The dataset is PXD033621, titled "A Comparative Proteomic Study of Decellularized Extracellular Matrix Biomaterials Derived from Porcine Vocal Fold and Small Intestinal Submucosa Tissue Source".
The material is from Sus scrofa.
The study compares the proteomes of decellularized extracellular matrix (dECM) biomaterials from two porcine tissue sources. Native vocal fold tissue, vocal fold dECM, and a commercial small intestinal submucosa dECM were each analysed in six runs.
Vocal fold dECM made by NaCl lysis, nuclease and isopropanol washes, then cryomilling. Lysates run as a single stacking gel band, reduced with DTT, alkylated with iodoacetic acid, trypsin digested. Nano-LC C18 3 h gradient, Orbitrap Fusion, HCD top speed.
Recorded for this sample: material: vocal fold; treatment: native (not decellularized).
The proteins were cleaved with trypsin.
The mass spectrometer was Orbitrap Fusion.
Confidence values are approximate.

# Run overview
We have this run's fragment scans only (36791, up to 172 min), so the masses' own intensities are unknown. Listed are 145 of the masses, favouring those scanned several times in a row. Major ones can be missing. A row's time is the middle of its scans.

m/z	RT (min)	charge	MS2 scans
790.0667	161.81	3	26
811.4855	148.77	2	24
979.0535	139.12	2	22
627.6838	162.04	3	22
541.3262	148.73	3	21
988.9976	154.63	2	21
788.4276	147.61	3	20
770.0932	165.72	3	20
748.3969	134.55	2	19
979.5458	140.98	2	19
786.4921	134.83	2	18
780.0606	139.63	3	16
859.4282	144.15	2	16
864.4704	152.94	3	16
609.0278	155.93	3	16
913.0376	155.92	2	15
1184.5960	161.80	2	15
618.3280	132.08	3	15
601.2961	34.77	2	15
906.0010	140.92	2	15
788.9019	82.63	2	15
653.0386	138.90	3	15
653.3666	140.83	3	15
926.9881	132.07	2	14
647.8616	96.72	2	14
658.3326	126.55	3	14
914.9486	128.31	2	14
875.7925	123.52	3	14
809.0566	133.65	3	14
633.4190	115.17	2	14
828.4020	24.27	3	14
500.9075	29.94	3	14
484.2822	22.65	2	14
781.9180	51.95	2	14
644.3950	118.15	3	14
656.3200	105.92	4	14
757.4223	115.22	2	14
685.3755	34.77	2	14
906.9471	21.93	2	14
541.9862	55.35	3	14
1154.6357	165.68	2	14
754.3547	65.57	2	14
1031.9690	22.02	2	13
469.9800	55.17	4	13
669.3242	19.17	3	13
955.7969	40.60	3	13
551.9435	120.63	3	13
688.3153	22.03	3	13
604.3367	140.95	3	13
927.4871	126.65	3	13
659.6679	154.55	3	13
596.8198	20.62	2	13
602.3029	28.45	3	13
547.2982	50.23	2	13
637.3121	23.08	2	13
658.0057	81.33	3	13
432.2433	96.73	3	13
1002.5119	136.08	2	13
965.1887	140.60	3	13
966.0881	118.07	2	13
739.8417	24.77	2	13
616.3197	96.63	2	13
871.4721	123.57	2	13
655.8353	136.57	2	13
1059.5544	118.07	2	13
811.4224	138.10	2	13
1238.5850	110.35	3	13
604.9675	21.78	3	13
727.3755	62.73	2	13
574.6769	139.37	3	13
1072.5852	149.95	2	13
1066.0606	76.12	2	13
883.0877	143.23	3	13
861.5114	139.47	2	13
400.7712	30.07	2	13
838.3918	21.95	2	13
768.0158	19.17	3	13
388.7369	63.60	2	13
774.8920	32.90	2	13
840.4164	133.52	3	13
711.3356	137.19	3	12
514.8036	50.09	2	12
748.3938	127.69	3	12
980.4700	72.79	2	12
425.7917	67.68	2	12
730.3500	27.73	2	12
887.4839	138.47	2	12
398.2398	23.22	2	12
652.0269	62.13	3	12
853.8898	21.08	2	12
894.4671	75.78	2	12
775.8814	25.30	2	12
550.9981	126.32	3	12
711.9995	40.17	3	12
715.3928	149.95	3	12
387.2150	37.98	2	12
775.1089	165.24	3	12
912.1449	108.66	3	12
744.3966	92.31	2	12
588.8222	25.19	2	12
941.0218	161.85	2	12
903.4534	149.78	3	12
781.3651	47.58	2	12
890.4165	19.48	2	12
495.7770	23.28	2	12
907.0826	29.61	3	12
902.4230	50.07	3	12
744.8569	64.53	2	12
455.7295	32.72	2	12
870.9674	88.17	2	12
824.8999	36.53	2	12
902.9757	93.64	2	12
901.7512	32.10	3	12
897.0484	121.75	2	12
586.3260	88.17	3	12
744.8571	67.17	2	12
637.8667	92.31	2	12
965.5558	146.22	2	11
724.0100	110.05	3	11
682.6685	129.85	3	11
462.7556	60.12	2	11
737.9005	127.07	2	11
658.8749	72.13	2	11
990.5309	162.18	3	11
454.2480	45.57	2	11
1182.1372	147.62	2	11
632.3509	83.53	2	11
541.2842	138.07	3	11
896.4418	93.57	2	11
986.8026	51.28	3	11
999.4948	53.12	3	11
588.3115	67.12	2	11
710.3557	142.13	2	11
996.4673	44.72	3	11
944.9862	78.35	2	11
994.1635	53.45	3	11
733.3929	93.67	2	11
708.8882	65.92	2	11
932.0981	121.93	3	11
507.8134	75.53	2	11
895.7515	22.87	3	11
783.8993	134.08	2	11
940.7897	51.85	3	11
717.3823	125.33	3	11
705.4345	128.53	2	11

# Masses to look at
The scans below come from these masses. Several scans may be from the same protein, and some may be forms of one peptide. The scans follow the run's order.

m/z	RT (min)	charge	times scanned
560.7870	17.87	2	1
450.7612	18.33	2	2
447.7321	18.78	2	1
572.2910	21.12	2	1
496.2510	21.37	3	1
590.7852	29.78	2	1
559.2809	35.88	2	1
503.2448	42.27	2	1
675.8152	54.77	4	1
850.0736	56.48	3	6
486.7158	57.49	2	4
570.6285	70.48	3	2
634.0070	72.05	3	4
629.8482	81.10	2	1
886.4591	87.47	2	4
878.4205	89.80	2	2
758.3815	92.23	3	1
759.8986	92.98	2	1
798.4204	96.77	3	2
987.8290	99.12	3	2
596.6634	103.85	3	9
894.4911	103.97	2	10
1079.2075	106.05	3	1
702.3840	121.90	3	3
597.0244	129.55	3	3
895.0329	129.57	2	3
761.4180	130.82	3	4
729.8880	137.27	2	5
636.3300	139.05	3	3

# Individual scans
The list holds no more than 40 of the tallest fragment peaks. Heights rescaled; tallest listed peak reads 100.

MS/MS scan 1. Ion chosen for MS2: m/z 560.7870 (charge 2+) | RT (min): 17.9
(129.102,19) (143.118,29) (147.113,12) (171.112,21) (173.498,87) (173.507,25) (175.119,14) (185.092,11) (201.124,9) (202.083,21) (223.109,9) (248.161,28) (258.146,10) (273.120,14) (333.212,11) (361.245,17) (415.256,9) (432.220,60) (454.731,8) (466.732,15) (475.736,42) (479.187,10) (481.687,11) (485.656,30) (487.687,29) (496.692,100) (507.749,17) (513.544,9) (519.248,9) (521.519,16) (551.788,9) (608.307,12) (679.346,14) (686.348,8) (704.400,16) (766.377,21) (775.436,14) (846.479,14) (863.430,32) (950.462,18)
Likeliest peptide: AVSPSASNM[Oxidation]LK
Chance of being right: 0.99
Source protein: Cysteine rich secretory protein 3 (CRISP3, A0A8D1PUK4)
Peaks accounted for: y_8²⁺ at 432.22 | y_9²⁺ at 475.74 | y_8 at 863.43 | a_2 at 143.12 | b_2 at 171.11 | y_7 at 766.38 | y_1-H2O at 129.10 | y_9 at 950.46 | y_9-H2O²⁺ at 466.73 | y_6 at 679.35 | int ASN at 273.12 | y_1 at 147.11 | y_5 at 608.31 | b_3 at 258.15 | parent-H2O²⁺ at 551.79

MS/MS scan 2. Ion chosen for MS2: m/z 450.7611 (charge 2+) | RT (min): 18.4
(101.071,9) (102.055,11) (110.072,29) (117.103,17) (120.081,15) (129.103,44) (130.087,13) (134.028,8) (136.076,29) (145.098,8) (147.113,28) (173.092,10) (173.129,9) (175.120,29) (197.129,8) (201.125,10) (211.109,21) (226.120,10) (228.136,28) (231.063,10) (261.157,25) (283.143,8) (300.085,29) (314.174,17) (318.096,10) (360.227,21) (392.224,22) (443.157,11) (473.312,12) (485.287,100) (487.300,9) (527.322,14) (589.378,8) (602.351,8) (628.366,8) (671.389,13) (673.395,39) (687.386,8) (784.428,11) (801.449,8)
Likeliest peptide: VQAEIVNK
Chance of being right: 0.99
Source protein: Cysteine rich secretory protein 3 (CRISP3, A0A8D1PUK4)
Peaks accounted for: y_1-H2O at 129.10 | y_6 at 673.40 | y_1 at 147.11 | b_2 at 228.14 | y_2 at 261.16 | y_7-H2O²⁺ at 392.22 | b_2-NH3 at 211.11 | y_3 at 360.23 | int AEI at 314.17 | y_1-NH3 at 130.09 | y_4 at 473.31 | immonium E at 102.06 | y_7-NH3 at 784.43 | immonium Q at 101.07 | y_5 at 602.35 | y_7 at 801.45

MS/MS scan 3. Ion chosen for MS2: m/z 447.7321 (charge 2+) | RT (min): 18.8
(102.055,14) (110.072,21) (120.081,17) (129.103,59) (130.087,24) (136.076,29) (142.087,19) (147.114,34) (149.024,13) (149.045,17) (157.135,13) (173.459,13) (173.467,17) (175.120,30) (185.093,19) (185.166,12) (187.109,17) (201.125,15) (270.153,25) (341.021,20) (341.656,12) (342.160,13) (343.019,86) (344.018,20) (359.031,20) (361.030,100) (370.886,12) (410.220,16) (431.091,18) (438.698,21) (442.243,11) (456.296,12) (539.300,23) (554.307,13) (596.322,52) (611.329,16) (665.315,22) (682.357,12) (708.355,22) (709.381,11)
Likeliest peptide: K[Carboxymethyl]GEEFVK
Chance of being right: 0.40
Other possibilities: none of these 0.60
Source protein: Malate dehydrogenase, mitochondrial (MDH2, P00346), if the peptide is right
Peaks accounted for: y_1-H2O at 129.10 | y_1 at 147.11 | y_1-NH3 at 130.09 | y_6 at 708.36 | immonium F at 120.08 | immonium E at 102.06

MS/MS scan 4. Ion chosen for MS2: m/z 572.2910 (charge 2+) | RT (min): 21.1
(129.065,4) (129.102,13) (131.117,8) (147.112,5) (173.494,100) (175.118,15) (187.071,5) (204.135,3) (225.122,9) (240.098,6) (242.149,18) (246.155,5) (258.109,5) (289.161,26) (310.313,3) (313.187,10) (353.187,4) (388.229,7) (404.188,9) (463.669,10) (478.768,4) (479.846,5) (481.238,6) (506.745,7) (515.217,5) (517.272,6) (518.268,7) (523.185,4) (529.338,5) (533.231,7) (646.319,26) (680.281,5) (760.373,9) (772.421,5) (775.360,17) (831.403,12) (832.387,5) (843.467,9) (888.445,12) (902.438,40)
Likeliest peptide: IQAANIEN[Deamidated]NR
Chance of being right: 0.95
Other possibilities: IQAANIENN[Deamidated]R 0.05
The doubt is over which residue is modified.
Source protein: Keratin 19 (KRT19, A0A8D1DHP1) (or a close relative)
Fragments explained for the leading candidate: y_8 at 902.44 | y_2 at 289.16 | y_5 at 646.32 | b_2 at 242.15 | y_1 at 175.12 | y_7 at 831.40 | b_3 at 313.19 | b_2-NH3 at 225.12 | y_3 at 404.19 | y_9-H2O²⁺ at 506.75 | y_4 at 533.23 | b_5-NH3 at 481.24 | y_4-H2O at 515.22

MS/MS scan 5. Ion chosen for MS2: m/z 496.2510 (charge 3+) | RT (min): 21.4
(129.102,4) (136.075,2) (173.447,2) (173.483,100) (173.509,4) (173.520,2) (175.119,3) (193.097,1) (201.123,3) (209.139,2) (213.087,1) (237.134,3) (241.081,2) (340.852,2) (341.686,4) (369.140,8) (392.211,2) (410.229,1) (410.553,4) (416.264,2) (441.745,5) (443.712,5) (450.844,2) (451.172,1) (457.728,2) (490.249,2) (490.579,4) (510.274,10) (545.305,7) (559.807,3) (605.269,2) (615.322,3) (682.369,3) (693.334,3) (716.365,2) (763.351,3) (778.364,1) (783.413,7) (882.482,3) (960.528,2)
Likeliest peptide: [Gln->pyro-Glu]-QEQVHVTHEQIR
Chance of being right: 0.99
Source protein: Titin (A0A8D1FTM3)
Peaks accounted for: y_8²⁺ at 510.27 | b_3 at 369.14 | y_6 at 783.41 | y_4 at 545.31 | y_7²⁺ at 441.75 | parent-NH3³⁺ at 490.58 | y_5²⁺ at 341.69 | y_7 at 882.48 | y_10-NH3²⁺ at 615.32 | y_1 at 175.12 | y_5 at 682.37 | y_9²⁺ at 559.81 | b_2 at 241.08 | b_5 at 605.27 | y_6²⁺ at 392.21 | y_3 at 416.26 | parent-H2O³⁺ at 490.25 | a_2 at 213.09

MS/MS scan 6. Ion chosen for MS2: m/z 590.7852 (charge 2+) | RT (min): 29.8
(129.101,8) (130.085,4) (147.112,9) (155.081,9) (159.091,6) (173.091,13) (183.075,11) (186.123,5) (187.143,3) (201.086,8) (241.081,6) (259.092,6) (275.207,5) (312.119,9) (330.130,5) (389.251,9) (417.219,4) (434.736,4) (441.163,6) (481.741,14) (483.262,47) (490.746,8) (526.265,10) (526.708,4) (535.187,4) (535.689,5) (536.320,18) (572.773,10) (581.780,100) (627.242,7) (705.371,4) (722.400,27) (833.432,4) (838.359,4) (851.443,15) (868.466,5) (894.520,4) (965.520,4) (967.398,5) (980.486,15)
Likeliest peptide: EAEEWFNKK
Chance of being right: 0.99
Source protein: Keratin 19 (KRT19, A0A8D1DHP1) (or a close relative)
Peaks accounted for: parent-H2O²⁺ at 581.78 | y_5 at 722.40 | y_4 at 536.32 | y_6 at 851.44 | y_7 at 980.49 | y_7-H2O²⁺ at 481.74 | a_2 at 173.09 | b_2-H2O at 183.08 | y_8²⁺ at 526.27 | b_3-H2O at 312.12 | y_1 at 147.11 | y_3 at 389.25 | y_1-H2O at 129.10 | b_2 at 201.09 | y_7²⁺ at 490.75 | b_5-H2O at 627.24 | int EE at 259.09 | immonium W at 159.09 | b_4-H2O at 441.16 | int EE-H2O at 241.08 | y_2 at 275.21 | b_3 at 330.13 | y_6-H2O²⁺ at 417.22 | y_1-NH3 at 130.09 | y_6-H2O at 833.43 | y_5-NH3 at 705.37

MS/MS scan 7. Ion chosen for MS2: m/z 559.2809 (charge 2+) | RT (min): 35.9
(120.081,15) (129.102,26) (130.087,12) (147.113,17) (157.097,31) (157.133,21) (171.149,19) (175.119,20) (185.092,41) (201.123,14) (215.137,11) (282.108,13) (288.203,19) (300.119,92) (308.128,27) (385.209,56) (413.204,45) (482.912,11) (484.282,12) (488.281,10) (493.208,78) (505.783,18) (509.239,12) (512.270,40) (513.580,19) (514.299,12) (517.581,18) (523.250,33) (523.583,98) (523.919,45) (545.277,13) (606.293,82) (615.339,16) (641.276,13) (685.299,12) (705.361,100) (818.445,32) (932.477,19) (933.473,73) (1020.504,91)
Likeliest peptide: PSDIVIGQC[Carboxymethyl]K
Chance of being right: 0.99
Source protein: Histidine-rich glycoprotein (A0A8D1ISJ5)
Peaks accounted for: y_6 at 705.36 | b_3 at 300.12 | y_9 at 1020.50 | y_5 at 606.29 | y_4 at 493.21 | y_8 at 933.47 | a_4 at 385.21 | b_4 at 413.20 | b_2 at 185.09 | b_5 at 512.27 | y_7 at 818.45 | a_2 at 157.10 | y_2 at 308.13 | y_1-H2O at 129.10 | y_1 at 147.11 | b_3-H2O at 282.11 | y_1-NH3 at 130.09

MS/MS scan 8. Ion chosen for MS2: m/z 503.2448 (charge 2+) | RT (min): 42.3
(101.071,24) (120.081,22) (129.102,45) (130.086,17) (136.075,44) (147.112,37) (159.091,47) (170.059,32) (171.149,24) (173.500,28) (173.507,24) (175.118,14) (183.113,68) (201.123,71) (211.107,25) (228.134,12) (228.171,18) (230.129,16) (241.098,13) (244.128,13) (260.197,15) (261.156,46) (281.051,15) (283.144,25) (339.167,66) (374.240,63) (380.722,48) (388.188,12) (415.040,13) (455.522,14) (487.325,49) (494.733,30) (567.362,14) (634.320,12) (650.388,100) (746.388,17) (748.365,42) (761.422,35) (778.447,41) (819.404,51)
Likeliest peptide: WANNC[Carboxymethyl]VLK
Chance of being right: 0.99
Source protein: Cysteine rich secretory protein 3 (CRISP3, A0A8D1PUK4)
Peaks accounted for: y_7 at 819.40 | immonium W at 159.09 | y_1-H2O at 129.10 | y_6 at 748.37 | y_1 at 147.11 | parent-NH3²⁺ at 494.73 | y_1-NH3 at 130.09 | a_2 at 230.13 | y_2 at 260.20 | y_5 at 634.32

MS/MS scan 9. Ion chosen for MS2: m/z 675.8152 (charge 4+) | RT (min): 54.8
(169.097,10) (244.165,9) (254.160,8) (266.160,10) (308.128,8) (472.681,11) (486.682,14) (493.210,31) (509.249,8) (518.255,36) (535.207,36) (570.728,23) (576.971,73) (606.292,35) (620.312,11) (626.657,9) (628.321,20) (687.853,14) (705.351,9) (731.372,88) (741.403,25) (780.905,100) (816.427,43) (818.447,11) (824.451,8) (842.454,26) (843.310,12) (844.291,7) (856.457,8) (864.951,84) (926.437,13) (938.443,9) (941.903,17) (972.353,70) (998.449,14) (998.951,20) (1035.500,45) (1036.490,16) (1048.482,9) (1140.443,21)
Compared with scan 7, the neutral mass is about 1582.68 Da heavier. Recurring here: scan 7's y_2, y_4, y_5 and y_7.
Likeliest peptide: KHWDDC[Carboxymethyl]EPAVSTRPSDIVIGQC[Carboxymethyl]K
Chance of being right: 0.99
Source protein: Histidine-rich glycoprotein (A0A8D1ISJ5)
Peaks accounted for: y_14²⁺ at 780.91 | y_13²⁺ at 731.37 | y_16²⁺ at 864.95 | y_16³⁺ at 576.97 | b_7 at 972.35 | y_15²⁺ at 816.43 | b_8²⁺ at 535.21 | y_5 at 606.29 | y_4 at 493.21 | b_9²⁺ at 570.73 | b_9 at 1140.44 | y_11-H2O²⁺ at 628.32 | b_17²⁺ 13C at 998.95 | b_16²⁺ at 941.90 | y_12²⁺ at 687.85 | b_7²⁺ at 486.68 | b_17²⁺ at 998.45 | b_6 at 843.31 | y_7 at 818.45 | int PA at 169.10 | b_2 at 266.16 | int RP at 254.16 | y_2 at 308.13

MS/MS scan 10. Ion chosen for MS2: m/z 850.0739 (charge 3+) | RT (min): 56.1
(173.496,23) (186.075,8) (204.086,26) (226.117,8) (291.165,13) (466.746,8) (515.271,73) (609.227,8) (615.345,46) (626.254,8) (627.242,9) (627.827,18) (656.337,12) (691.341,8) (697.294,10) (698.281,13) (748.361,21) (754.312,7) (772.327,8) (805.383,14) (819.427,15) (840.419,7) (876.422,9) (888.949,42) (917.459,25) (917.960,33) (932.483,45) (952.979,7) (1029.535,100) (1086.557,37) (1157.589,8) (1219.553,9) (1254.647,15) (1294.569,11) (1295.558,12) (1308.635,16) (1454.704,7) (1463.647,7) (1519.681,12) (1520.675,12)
Likeliest peptide: no confident match

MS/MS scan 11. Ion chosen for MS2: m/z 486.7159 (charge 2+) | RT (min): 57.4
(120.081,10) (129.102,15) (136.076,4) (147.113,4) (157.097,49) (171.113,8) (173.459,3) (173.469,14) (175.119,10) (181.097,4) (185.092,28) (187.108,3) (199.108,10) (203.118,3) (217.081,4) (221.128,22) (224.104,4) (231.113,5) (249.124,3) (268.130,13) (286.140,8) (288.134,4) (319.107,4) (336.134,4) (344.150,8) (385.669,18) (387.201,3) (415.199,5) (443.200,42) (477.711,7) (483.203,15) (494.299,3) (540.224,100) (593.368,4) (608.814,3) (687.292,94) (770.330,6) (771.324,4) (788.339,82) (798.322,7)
Likeliest peptide: SPTFGFC[Carboxymethyl]R
Chance of being right: 0.99
Source protein: Histidine-rich glycoprotein (A0A8D1ISJ5)
Peaks accounted for: y_4 at 540.22 | y_5 at 687.29 | y_6 at 788.34 | a_2 at 157.10 | y_7²⁺ at 443.20 | b_2 at 185.09 | int TF-CO at 221.13 | y_6-H2O²⁺ at 385.67 | y_3 at 483.20 | b_3-H2O at 268.13 | int PT at 199.11 | immonium F at 120.08 | y_1 at 175.12 | b_3 at 286.14 | int PT-CO at 171.11 | y_5²⁺ at 344.15 | parent-H2O²⁺ at 477.71 | y_6-H2O at 770.33 | b_4-H2O at 415.20 | int TF-H2O at 231.11 | y_2-NH3 at 319.11 | y_2 at 336.13 | int PT-H2O at 181.10 | int TF at 249.12

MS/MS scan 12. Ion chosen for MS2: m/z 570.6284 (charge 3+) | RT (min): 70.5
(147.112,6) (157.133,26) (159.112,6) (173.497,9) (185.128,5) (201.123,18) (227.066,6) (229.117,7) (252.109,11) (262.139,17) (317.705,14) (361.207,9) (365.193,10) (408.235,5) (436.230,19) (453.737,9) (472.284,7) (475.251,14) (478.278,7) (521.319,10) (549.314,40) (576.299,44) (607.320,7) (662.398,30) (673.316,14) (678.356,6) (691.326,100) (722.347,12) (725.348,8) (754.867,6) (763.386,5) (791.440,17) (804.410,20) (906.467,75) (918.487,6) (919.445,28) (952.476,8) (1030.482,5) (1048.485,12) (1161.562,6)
Likeliest peptide: AINHILEDLDTNVDK
Chance of being right: 0.99
Source protein: Protein S100-A9 (A0A8D1FV20)
Peaks accounted for: y_6 at 691.33 | b_8 at 906.47 | y_5 at 576.30 | b_5 at 549.31 | b_6 at 662.40 | y_8 at 919.45 | a_2 at 157.13 | y_7 at 804.41 | b_4 at 436.23 | int DL-CO at 201.12 | y_2 at 262.14 | b_7 at 791.44 | y_4 at 475.25 | y_6-H2O at 673.32 | y_9 at 1048.49 | int NH at 252.11 | int INH at 365.19 | a_5 at 521.32 | b_8²⁺ at 453.74 | y_3 at 361.21 | int DL at 229.12 | int INHI at 478.28 | y_1 at 147.11 | y_10 at 1161.56 | y_13-NH3²⁺ at 754.87 | a_4 at 408.24 | b_2 at 185.13

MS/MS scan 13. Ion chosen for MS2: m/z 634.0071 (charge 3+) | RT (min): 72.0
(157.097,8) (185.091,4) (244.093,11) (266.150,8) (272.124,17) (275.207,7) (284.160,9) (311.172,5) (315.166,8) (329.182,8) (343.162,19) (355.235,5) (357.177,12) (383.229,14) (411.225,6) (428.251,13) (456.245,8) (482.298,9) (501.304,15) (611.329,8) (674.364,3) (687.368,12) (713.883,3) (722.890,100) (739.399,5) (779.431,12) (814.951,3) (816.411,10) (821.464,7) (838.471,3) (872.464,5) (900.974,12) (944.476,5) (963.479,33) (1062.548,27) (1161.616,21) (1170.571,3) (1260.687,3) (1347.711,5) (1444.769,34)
Likeliest peptide: VGDAIPSVVVFEGEPEKK
Chance of being right: 0.99
Source protein: Peroxiredoxin-5 (PRDX5, A0A8D0VPF4)
Peaks accounted for: y_13²⁺ at 722.89 | y_13 at 1444.77 | y_8 at 963.48 | y_9 at 1062.55 | y_10 at 1161.62 | b_4 at 343.16 | b_3 at 272.12 | y_4 at 501.30 | int PSVV at 383.23 | a_5 at 428.25 | y_6 at 687.37 | y_17²⁺ at 900.97 | y_14²⁺ at 779.43 | int GDAI at 357.18 | int GDA at 244.09 | y_7 at 816.41 | int PSV at 284.16 | int PSVVV at 482.30 | a_4 at 315.17 | int PSV-H2O at 266.15 | b_5 at 456.25 | b_2 at 157.10 | y_2 at 275.21 | y_16²⁺ at 872.46 | y_12 at 1347.71 | b_8 at 739.40 | int PS at 185.09 | y_11 at 1260.69 | y_13-H2O²⁺ at 713.88 | y_15²⁺ at 814.95 | b_9 at 838.47 | y_12²⁺ at 674.36

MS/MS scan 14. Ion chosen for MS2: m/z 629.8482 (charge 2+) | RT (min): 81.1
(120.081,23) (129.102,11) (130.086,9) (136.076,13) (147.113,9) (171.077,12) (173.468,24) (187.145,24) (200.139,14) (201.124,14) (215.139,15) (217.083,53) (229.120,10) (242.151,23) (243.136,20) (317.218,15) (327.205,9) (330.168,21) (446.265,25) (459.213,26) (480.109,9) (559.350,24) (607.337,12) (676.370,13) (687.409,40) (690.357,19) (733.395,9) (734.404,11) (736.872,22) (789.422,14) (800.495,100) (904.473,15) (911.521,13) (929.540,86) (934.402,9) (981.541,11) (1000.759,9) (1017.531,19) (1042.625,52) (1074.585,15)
Likeliest peptide: TDLELQIEGLK
Chance of being right: 0.99
Source protein: a variant or close relative of Keratin 19 (KRT19, A0A8D1DHP1)
Peaks accounted for: y_7 at 800.50 | y_8 at 929.54 | b_2 at 217.08 | y_9 at 1042.63 | y_6 at 687.41 | b_4 at 459.21 | y_4 at 446.27 | y_5 at 559.35 | int LQ at 242.15 | b_3 at 330.17 | int LE at 243.14 | int LE-CO at 215.14 | y_3 at 317.22 | int DL-CO at 201.12 | y_8-H2O at 911.52 | y_1-H2O at 129.10 | int DL at 229.12 | y_1 at 147.11 | y_1-NH3 at 130.09

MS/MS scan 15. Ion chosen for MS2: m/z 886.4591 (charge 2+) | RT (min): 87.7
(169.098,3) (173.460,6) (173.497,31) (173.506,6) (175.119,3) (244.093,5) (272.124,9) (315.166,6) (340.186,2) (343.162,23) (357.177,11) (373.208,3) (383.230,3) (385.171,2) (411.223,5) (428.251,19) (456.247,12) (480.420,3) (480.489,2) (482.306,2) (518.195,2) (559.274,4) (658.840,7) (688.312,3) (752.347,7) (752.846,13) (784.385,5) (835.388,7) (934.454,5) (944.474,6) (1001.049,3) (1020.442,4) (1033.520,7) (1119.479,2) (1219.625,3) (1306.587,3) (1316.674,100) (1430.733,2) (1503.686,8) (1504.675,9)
Compared with scan 13, the neutral mass is about 128.10 Da lighter. Shared peaks include scan 13's b_3, b_4 and b_5. Shifted by that mass: scan 13's y_4 to 373.21 (y_3 here), y_6 to 559.27 (y_5 here), y_7 to 688.31 (y_6 here), y_8 to 835.39 (y_7 here), y_9 to 934.45 (y_8 here).
Likeliest peptide: VGDAIPSVVVFEGEPEK
Chance of being right: 0.99
Source protein: Peroxiredoxin-5 (PRDX5, A0A8D0VPF4)
Peaks accounted for: y_12 at 1316.67 | b_4 at 343.16 | a_5 at 428.25 | b_5 at 456.25 | int GDAI at 357.18 | b_3 at 272.12 | y_12²⁺ at 658.84 | y_9 at 1033.52 | y_7 at 835.39 | a_4 at 315.17 | y_8 at 934.45 | int GDA at 244.09 | y_5 at 559.27 | int PSVV at 383.23 | y_3 at 373.21 | y_11 at 1219.63 | y_6 at 688.31

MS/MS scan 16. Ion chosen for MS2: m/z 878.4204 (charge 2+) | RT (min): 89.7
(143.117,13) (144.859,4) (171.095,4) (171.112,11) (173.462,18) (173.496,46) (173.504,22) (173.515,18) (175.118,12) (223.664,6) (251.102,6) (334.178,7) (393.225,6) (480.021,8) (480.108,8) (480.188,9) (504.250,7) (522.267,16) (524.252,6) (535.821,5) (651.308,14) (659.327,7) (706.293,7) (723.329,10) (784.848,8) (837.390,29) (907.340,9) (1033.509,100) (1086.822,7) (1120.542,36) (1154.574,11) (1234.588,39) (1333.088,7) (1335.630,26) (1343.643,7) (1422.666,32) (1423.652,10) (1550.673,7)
Likeliest peptide: AVYSTNSPVWEEAFR
Chance of being right: 0.99
Source protein: Extended synaptotagmin-1 (ESYT1, A0A8D0X5S8)
Peaks accounted for: y_8 at 1033.51 | b_11 at 1234.59 | y_9 at 1120.54 | y_12 at 1422.67 | y_6 at 837.39 | y_11 at 1335.63 | y_4 at 522.27 | y_5 at 651.31 | a_2 at 143.12 | y_1 at 175.12 | b_2 at 171.11 | b_7 at 723.33 | y_13-NH3²⁺ at 784.85 | b_5-H2O at 504.25 | b_3 at 334.18 | int YS at 251.10 | y_3 at 393.23

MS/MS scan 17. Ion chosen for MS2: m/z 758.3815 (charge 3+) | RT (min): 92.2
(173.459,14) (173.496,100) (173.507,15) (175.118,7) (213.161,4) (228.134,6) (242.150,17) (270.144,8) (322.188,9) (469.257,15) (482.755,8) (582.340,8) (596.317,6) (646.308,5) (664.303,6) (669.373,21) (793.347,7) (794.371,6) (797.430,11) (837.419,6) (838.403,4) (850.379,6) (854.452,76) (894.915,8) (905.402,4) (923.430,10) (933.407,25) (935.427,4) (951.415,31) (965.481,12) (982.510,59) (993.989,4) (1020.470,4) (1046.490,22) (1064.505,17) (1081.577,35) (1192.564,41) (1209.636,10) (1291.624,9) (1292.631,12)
Likeliest peptide: [Acetyl]-AGVEQHEGTIQVQGQSLFFR
Chance of being right: 0.99
Source protein: Putative protein-lysine deacylase ABHD14B (ABHD14B, A0A4X1SEA1)
Peaks accounted for: y_7 at 854.45 | y_8 at 982.51 | b_11 at 1192.56 | y_9 at 1081.58 | b_9 at 951.42 | b_9-H2O at 933.41 | b_10-H2O at 1046.49 | y_5 at 669.37 | a_3 at 242.15 | b_10 at 1064.51 | y_3 at 469.26 | b_12 13C at 1292.63 | y_8-NH3 at 965.48 | y_6 at 797.43 | y_10 at 1209.64 | b_12 at 1291.62 | y_2 at 322.19 | y_8-H2O²⁺ at 482.76 | b_3 at 270.14 | y_4 at 582.34 | b_7 at 793.35 | y_1 at 175.12 | b_6 at 664.30 | int QV at 228.13 | y_7-NH3 at 837.42 | b_15-NH3²⁺ at 794.37 | y_10-H2O²⁺ at 596.32 | y_17-NH3²⁺ at 993.99

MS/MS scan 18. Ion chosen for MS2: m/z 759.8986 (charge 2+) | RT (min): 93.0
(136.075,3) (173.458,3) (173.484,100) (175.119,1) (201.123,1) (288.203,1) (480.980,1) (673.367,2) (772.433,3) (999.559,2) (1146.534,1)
Likeliest peptide: DLYQQVVAQADLR
Chance of being right: 0.90
Source protein: Spectrin beta chain (SPTB, A0A4X1UEV8)
Peaks accounted for: y_7 at 772.43 | immonium Y at 136.08 | y_9 at 999.56 | y_6 at 673.37 | a_2 at 201.12 | y_1 at 175.12 | y_2 at 288.20

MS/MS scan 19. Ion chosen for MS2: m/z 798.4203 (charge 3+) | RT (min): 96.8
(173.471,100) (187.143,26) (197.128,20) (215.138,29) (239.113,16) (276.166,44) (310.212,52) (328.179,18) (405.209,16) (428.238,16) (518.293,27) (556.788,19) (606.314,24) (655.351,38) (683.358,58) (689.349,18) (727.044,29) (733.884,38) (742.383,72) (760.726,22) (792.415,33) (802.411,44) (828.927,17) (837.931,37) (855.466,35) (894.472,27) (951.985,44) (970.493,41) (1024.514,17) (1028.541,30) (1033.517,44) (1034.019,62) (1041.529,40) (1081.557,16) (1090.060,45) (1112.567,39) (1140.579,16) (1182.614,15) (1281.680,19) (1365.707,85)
Likeliest peptide: LTLYDIAHTPGVAADLSHIETR
Chance of being right: 0.99
Source protein: Malate dehydrogenase, mitochondrial (MDH2, P00346)
Peaks accounted for: y_13 at 1365.71 | y_6 at 742.38 | y_19²⁺ 13C at 1034.02 | y_13²⁺ at 683.36 | b_3-H2O at 310.21 | y_20²⁺ at 1090.06 | y_18²⁺ at 951.99 | y_2 at 276.17 | y_15²⁺ at 802.41 | y_19²⁺ at 1033.52 | y_8 at 970.49 | y_9 at 1041.53 | y_10 at 1112.57 | y_5 at 655.35 | y_14²⁺ at 733.88 | y_16²⁺ at 837.93 | y_7 at 855.47 | parent-H2O³⁺ at 792.42 | b_9 at 1028.54 | b_2 at 215.14 | y_20³⁺ at 727.04 | y_17²⁺ at 894.47 | y_4 at 518.29 | a_2 at 187.14 | b_5 at 606.31 | y_21³⁺ at 760.73 | b_2-H2O at 197.13 | b_12 at 1281.68 | y_10²⁺ at 556.79 | y_19³⁺ at 689.35 | y_5²⁺ at 328.18 | y_16-H2O²⁺ at 828.93 | y_21²⁺ at 1140.58 | int HT at 239.11 | y_7²⁺ at 428.24 | y_3 at 405.21 | b_11 at 1182.61

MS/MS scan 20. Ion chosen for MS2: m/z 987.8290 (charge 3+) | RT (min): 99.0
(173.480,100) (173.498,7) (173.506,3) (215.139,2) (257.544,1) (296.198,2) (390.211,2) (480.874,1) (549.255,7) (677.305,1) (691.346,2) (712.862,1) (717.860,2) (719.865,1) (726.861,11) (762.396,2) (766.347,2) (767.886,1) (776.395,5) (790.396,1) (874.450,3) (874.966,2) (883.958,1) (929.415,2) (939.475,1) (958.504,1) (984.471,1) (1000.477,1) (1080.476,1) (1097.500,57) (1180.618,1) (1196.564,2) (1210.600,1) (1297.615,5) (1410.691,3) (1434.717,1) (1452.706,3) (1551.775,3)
Likeliest peptide: EIAEAYLGHPVSNAVITVPAYFNDSQR
Chance of being right: 0.99
Source protein: Heat shock 70 kDa protein 1B (HSPA1B, Q6S4N2)
Peaks accounted for: y_9 at 1097.50 | b_14²⁺ at 726.86 | y_9²⁺ at 549.26 | b_15²⁺ at 776.40 | y_11 at 1297.62 | b_14 at 1452.71 | b_15 at 1551.78 | y_12 at 1410.69 | b_17-H2O²⁺ at 874.45 | a_2 at 215.14 | b_14-H2O²⁺ at 717.86 | y_7 at 929.42 | y_6 at 766.35 | b_13²⁺ at 691.35 | y_3 at 390.21 | y_10 at 1196.56 | b_9 at 984.47 | y_9-NH3 at 1080.48 | b_11 at 1180.62 | b_6 at 677.31 | b_14-H2O at 1434.72 | b_15-NH3²⁺ at 767.89 | b_7 at 790.40

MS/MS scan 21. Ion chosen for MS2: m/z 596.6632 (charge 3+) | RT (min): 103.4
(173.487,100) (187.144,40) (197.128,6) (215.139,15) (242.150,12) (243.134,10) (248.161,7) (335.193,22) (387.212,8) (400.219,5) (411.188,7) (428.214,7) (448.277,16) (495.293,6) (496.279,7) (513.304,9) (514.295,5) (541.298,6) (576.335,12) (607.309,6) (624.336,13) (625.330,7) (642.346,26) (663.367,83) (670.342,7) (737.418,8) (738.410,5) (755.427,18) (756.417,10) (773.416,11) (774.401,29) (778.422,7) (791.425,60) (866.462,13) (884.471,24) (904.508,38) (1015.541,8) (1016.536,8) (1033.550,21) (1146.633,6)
Likeliest peptide: TLQGLEIELQSQLSTK
Chance of being right: 0.99
Source protein: Keratin 19 (KRT19, A0A8D1DHP1) (or a close relative)
Peaks accounted for: y_6 at 663.37 | y_7 at 791.43 | a_2 at 187.14 | y_8 at 904.51 | y_7-NH3 at 774.40 | b_6 at 642.35 | b_8 at 884.47 | y_3 at 335.19 | y_9 at 1033.55 | b_7 at 755.43 | y_4 at 448.28 | b_2 at 215.14 | b_6-H2O at 624.34 | b_8-H2O at 866.46 | int LQ at 242.15 | y_5 at 576.34 | y_7-H2O at 773.42 | int LE at 243.13 | b_5 at 513.30 | b_7-H2O at 737.42 | y_7-H2O²⁺ at 387.21 | y_9-H2O 13C at 1016.54 | y_9-H2O at 1015.54 | b_5-NH3 at 496.28 | y_2 at 248.16 | int QGLE at 428.21 | y_14-H2O²⁺ at 778.42 | b_2-H2O at 197.13 | b_5-H2O at 495.29 | y_10 at 1146.63 | b_7-NH3 at 738.41 | b_4 at 400.22

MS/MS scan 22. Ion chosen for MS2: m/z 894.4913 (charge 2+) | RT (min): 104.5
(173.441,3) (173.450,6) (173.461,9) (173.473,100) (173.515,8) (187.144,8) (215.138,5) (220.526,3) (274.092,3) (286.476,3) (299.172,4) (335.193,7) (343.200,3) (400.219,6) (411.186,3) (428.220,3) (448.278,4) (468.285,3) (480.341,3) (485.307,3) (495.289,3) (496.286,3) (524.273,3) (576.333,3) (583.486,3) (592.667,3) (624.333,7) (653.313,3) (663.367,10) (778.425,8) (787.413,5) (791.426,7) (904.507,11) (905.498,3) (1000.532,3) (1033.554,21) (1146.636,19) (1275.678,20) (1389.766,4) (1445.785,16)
The same neutral mass as scan 21, in a different charge state. Recurring here: scan 21's y_3, y_4, y_5, y_6, y_7, y_8, y_9 and y_10.
Likeliest peptide: TLQGLEIELQSQLSTK
Chance of being right: 0.99
Source protein: Keratin 19 (KRT19, A0A8D1DHP1) (or a close relative)
Peaks accounted for: y_9 at 1033.55 | y_11 at 1275.68 | y_10 at 1146.64 | y_13 at 1445.79 | y_8 at 904.51 | y_6 at 663.37 | a_2 at 187.14 | y_14-H2O²⁺ at 778.43 | b_6-H2O at 624.33 | y_7 at 791.43 | y_3 at 335.19 | b_4 at 400.22 | b_2 at 215.14 | int LQG at 299.17 | y_4 at 448.28 | b_3 at 343.20 | b_5-H2O at 495.29 | y_5 at 576.33

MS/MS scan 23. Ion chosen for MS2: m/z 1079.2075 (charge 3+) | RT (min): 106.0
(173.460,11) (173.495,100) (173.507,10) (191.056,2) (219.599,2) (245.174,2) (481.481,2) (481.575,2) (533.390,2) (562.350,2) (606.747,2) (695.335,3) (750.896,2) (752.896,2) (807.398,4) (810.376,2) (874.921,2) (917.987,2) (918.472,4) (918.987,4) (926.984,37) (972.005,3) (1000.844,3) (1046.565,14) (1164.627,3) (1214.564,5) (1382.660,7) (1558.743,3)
Likeliest peptide: SPNPEGINIYEPAPPTGPTQQPLETLGNFR picked at isotope +1
Chance of being right: 0.60
Other possibilities: none of these 0.40
Source protein: F-box only protein 50 (NCCRP1, I3LR13), if the peptide is right
Peaks accounted for: y_17²⁺ at 926.98 | y_9 at 1046.57 | b_13 at 1382.66 | b_11 at 1214.56 | y_17-NH3²⁺ at 918.47 | b_7 at 695.34 | b_15-H2O at 1558.74 | y_17-H2O²⁺ at 917.99 | y_13²⁺ at 750.90

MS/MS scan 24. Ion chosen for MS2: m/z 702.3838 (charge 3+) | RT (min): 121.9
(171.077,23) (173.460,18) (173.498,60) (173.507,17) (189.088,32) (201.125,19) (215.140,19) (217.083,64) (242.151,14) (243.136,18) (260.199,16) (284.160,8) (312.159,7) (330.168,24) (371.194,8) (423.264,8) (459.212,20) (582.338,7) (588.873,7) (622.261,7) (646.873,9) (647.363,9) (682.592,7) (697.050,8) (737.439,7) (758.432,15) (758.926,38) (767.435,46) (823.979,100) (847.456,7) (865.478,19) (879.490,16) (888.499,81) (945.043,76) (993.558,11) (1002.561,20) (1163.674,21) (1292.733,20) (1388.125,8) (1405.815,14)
Compared with scan 14, the neutral mass is about 846.45 Da heavier. Recurring here: that scan's b_2, b_3 and b_4. Shifted by that mass: scan 14's y_1 to 993.56 (y_8 here), y_3 to 1163.67 (y_10 here), y_4 to 1292.73 (y_11 here), y_5 to 1405.82 (y_12 here).
Likeliest peptide: TDLELQIEGLKEELAYLK
Chance of being right: 0.99
Source protein: a variant or close relative of Keratin 19 (KRT19, A0A8D1DHP1)
Peaks accounted for: y_14²⁺ at 823.98 | y_15²⁺ at 888.50 | y_16²⁺ at 945.04 | b_2 at 217.08 | y_13²⁺ at 767.44 | y_13-NH3²⁺ at 758.93 | a_2 at 189.09 | b_3 at 330.17 | y_10 at 1163.67 | y_17²⁺ at 1002.56 | y_11 at 1292.73 | b_4 at 459.21 | y_7 at 865.48 | int LE-CO at 215.14 | int LE at 243.14 | y_2 at 260.20 | y_15-H2O²⁺ at 879.49 | y_13-H2O²⁺ at 758.43 | y_12 at 1405.82 | int LQ at 242.15 | y_8 at 993.56 | int ELQ at 371.19 | y_3 at 423.26 | y_7-H2O at 847.46 | b_3-H2O at 312.16 | y_10²⁺ at 582.34

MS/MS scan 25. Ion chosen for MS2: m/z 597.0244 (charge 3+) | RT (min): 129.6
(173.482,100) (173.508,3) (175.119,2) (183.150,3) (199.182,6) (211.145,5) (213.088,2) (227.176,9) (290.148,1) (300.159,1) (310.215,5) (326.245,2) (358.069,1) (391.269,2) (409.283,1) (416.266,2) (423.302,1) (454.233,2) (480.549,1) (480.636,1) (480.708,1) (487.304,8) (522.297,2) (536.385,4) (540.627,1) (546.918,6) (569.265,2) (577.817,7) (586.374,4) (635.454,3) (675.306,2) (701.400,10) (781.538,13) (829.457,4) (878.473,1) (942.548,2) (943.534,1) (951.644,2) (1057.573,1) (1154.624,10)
Likeliest peptide: LLVPLVPDLQDVAQLR
Chance of being right: 0.99
Source protein: Extended synaptotagmin-1 (ESYT1, A0A8D0X5S8)
Peaks accounted for: y_6 at 701.40 | y_10 at 1154.62 | b_2 at 227.18 | y_4 at 487.30 | y_10²⁺ at 577.82 | a_2 at 199.18 | int LVP at 310.22 | y_5 at 586.37 | b_5 at 536.39 | y_7 at 829.46 | b_6 at 635.45 | int PLVPD at 522.30 | y_8 at 942.55 | y_3 at 416.27 | int PDLQD at 569.27 | int PDLQ at 454.23 | y_1 at 175.12 | b_3 at 326.25 | y_9 at 1057.57 | int VPLV at 409.28 | b_4 at 423.30

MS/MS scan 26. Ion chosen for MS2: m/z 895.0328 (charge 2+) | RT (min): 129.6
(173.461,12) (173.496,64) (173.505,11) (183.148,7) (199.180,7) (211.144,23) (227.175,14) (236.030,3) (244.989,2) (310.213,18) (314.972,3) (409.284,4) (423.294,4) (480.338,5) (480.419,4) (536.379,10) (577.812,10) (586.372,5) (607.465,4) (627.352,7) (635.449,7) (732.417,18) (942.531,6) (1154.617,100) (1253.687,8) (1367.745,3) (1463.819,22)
The same neutral mass as scan 25, in a different charge state and at about the same time. Recurring here: scan 25's b_2, b_4, b_5, b_6, y_5, y_8, y_10 and y_10²⁺.
Likeliest peptide: LLVPLVPDLQDVAQLR
Chance of being right: 0.90
Source protein: Extended synaptotagmin-1 (ESYT1, A0A8D0X5S8)
Peaks accounted for: y_10 at 1154.62 | int PL at 211.14 | y_13 at 1463.82 | int LVP at 310.21 | y_13²⁺ at 732.42 | b_2 at 227.18 | b_5 at 536.38 | y_10²⁺ at 577.81 | y_11 at 1253.69 | a_2 at 199.18 | y_11²⁺ at 627.35 | int PL-CO at 183.15 | b_6 at 635.45 | y_8 at 942.53 | y_5 at 586.37 | b_4 at 423.29 | int VPLV at 409.28

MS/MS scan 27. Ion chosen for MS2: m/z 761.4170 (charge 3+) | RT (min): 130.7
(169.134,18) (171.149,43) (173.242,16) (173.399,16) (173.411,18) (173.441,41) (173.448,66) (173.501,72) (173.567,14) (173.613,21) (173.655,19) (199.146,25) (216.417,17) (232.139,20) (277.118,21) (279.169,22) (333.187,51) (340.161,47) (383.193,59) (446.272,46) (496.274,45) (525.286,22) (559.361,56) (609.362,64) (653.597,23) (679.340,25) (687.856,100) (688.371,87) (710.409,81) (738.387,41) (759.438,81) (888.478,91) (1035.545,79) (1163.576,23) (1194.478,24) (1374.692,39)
Likeliest peptide: VVPVADIITPNQFEAELLTGR
Chance of being right: 0.99
Source protein: Pyridoxal kinase (PDXK, O46560)
Peaks accounted for: y_12²⁺ at 687.86 | y_8 at 888.48 | y_7 at 759.44 | y_9 at 1035.55 | int PVADII at 609.36 | int PVAD at 383.19 | y_5 at 559.36 | y_3 at 333.19 | int PNQ at 340.16 | y_4 at 446.27 | int PVADI at 496.27 | a_2 at 171.15 | y_13²⁺ at 738.39 | y_12 at 1374.69 | b_2 at 199.15 | y_12-NH3²⁺ at 679.34 | int FE at 277.12 | y_2 at 232.14

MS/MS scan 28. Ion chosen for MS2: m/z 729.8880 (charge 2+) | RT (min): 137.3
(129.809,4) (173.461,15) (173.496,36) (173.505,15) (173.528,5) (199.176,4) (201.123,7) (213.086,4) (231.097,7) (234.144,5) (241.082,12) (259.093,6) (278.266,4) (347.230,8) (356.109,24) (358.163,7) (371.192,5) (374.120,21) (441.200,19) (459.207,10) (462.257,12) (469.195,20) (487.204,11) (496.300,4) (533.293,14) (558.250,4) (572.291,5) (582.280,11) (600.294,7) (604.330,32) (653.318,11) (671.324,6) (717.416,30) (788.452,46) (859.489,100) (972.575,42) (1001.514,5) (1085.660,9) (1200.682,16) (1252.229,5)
Likeliest peptide: EEDLLAAIAADLSK
Chance of being right: 0.99
Source protein: Aldehyde dehydrogenase family 3 member A2 (A0A8D1AWL6)
Peaks accounted for: y_9 at 859.49 | y_8 at 788.45 | y_10 at 972.58 | y_6 at 604.33 | y_7 at 717.42 | b_3-H2O at 356.11 | b_3 at 374.12 | b_4-H2O at 469.20 | y_12 at 1200.68 | y_5 at 533.29 | y_4 at 462.26 | b_2-H2O at 241.08 | b_4 at 487.20 | b_6-H2O at 653.32 | b_5-H2O at 582.28 | a_4 at 459.21 | y_11 at 1085.66 | y_3 at 347.23 | b_5 at 600.29 | a_2 at 231.10 | int LS at 201.12 | int EDL at 358.16 | b_6 at 671.32 | b_2 at 259.09 | int IAAD at 371.19 | a_5 at 572.29 | y_2 at 234.14

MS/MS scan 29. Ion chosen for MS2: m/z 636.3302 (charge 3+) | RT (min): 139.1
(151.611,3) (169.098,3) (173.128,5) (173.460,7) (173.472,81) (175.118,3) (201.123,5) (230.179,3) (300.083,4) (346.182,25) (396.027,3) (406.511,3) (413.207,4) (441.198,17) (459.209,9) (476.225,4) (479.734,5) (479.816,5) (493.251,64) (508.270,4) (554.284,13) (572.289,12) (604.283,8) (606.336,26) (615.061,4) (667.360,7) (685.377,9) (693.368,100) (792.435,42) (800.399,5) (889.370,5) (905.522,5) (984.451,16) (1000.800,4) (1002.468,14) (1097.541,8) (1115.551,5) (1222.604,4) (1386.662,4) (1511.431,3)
Likeliest peptide: ETDLLLDDSLVSLFGNR
Chance of being right: 0.99
Source protein: Peroxiredoxin-5 (PRDX5, A0A8D0VPF4)
Peaks accounted for: y_6 at 693.37 | y_4 at 493.25 | y_7 at 792.44 | y_5 at 606.34 | y_3 at 346.18 | b_4-H2O at 441.20 | b_9-H2O at 984.45 | b_9 at 1002.47 | b_5 at 572.29 | b_4 at 459.21 | b_6 at 685.38 | b_10-H2O at 1097.54 | b_6-H2O at 667.36 | b_7 at 800.40 | int SL-CO at 173.13 | y_8 at 905.52 | int SL at 201.12 | b_10 at 1115.55 | y_11 at 1222.60 | y_4-NH3 at 476.23 | y_1 at 175.12

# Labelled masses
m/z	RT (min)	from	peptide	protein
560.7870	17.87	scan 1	AVSPSASNM[Oxidation]LK	CRISP3
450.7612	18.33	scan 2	VQAEIVNK	CRISP3
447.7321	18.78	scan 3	K[Carboxymethyl]GEEFVK (only a guess)	MDH2, if the peptide is right
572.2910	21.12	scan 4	IQAANIEN[Deamidated]NR (site uncertain)	KRT19 (or a close relative)
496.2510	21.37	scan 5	[Gln->pyro-Glu]-QEQVHVTHEQIR	Titin (A0A8D1FTM3)
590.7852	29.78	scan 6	EAEEWFNKK	KRT19 (or a close relative)
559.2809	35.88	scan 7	PSDIVIGQC[Carboxymethyl]K	Histidine-rich glycoprotein (A0A8D1ISJ5)
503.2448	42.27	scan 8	WANNC[Carboxymethyl]VLK	CRISP3
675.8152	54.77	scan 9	KHWDDC[Carboxymethyl]EPAVSTRPSDIVIGQC[Carboxymethyl]K	Histidine-rich glycoprotein (A0A8D1ISJ5)
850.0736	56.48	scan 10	no label	-
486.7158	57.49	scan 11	SPTFGFC[Carboxymethyl]R	Histidine-rich glycoprotein (A0A8D1ISJ5)
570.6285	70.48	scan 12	AINHILEDLDTNVDK	Protein S100-A9 (A0A8D1FV20)
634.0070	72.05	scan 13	VGDAIPSVVVFEGEPEKK	PRDX5
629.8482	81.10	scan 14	TDLELQIEGLK	a variant or close relative of KRT19
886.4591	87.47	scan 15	VGDAIPSVVVFEGEPEK	PRDX5
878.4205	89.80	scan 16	AVYSTNSPVWEEAFR	ESYT1
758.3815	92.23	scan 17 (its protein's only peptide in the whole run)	[Acetyl]-AGVEQHEGTIQVQGQSLFFR	ABHD14B (rests on one peptide)
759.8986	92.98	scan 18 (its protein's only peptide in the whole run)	DLYQQVVAQADLR	SPTB (rests on one peptide)
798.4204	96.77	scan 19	LTLYDIAHTPGVAADLSHIETR	MDH2
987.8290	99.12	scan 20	EIAEAYLGHPVSNAVITVPAYFNDSQR	HSPA1B
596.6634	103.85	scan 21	TLQGLEIELQSQLSTK	KRT19 (or a close relative)
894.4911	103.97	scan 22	TLQGLEIELQSQLSTK	KRT19 (or a close relative)
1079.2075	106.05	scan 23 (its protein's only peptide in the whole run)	SPNPEGINIYEPAPPTGPTQQPLETLGNFR picked at isotope +1 (uncertain)	NCCRP1, if the peptide is right (rests on one peptide)
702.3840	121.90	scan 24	TDLELQIEGLKEELAYLK	a variant or close relative of KRT19
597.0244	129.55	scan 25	LLVPLVPDLQDVAQLR	ESYT1
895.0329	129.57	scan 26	LLVPLVPDLQDVAQLR	ESYT1
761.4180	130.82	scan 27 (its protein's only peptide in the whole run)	VVPVADIITPNQFEAELLTGR	PDXK (rests on one peptide)
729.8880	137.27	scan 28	EEDLLAAIAADLSK	Aldehyde dehydrogenase family 3 member A2 (A0A8D1AWL6)
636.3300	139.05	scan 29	ETDLLLDDSLVSLFGNR	PRDX5

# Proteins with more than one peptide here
- Scans 1, 2 and 8: 3 peptides of Cysteine rich secretory protein 3 (CRISP3, A0A8D1PUK4). These scans cover residues 37-44, 51-61 and 75-82 of its 245 residues.
- Scans 4, 6, 14, 21, 22 and 24: 5 peptides of Keratin 19 (KRT19, A0A8D1DHP1) or of its close relatives.
- Scans 7, 9 and 11: 3 peptides of Histidine-rich glycoprotein (A0A8D1ISJ5). These scans cover residues 87-109 and 212-219 of its 561 residues.
- Scans 13, 15 and 29: 3 peptides of Peroxiredoxin-5 (PRDX5, A0A8D0VPF4). These scans cover residues 14-31 and 116-132 of its 170 residues.
- Scans 16, 25 and 26: 2 peptides of Extended synaptotagmin-1 (ESYT1, A0A8D0X5S8). These scans cover residues 306-321 and 524-538 of its 1110 residues.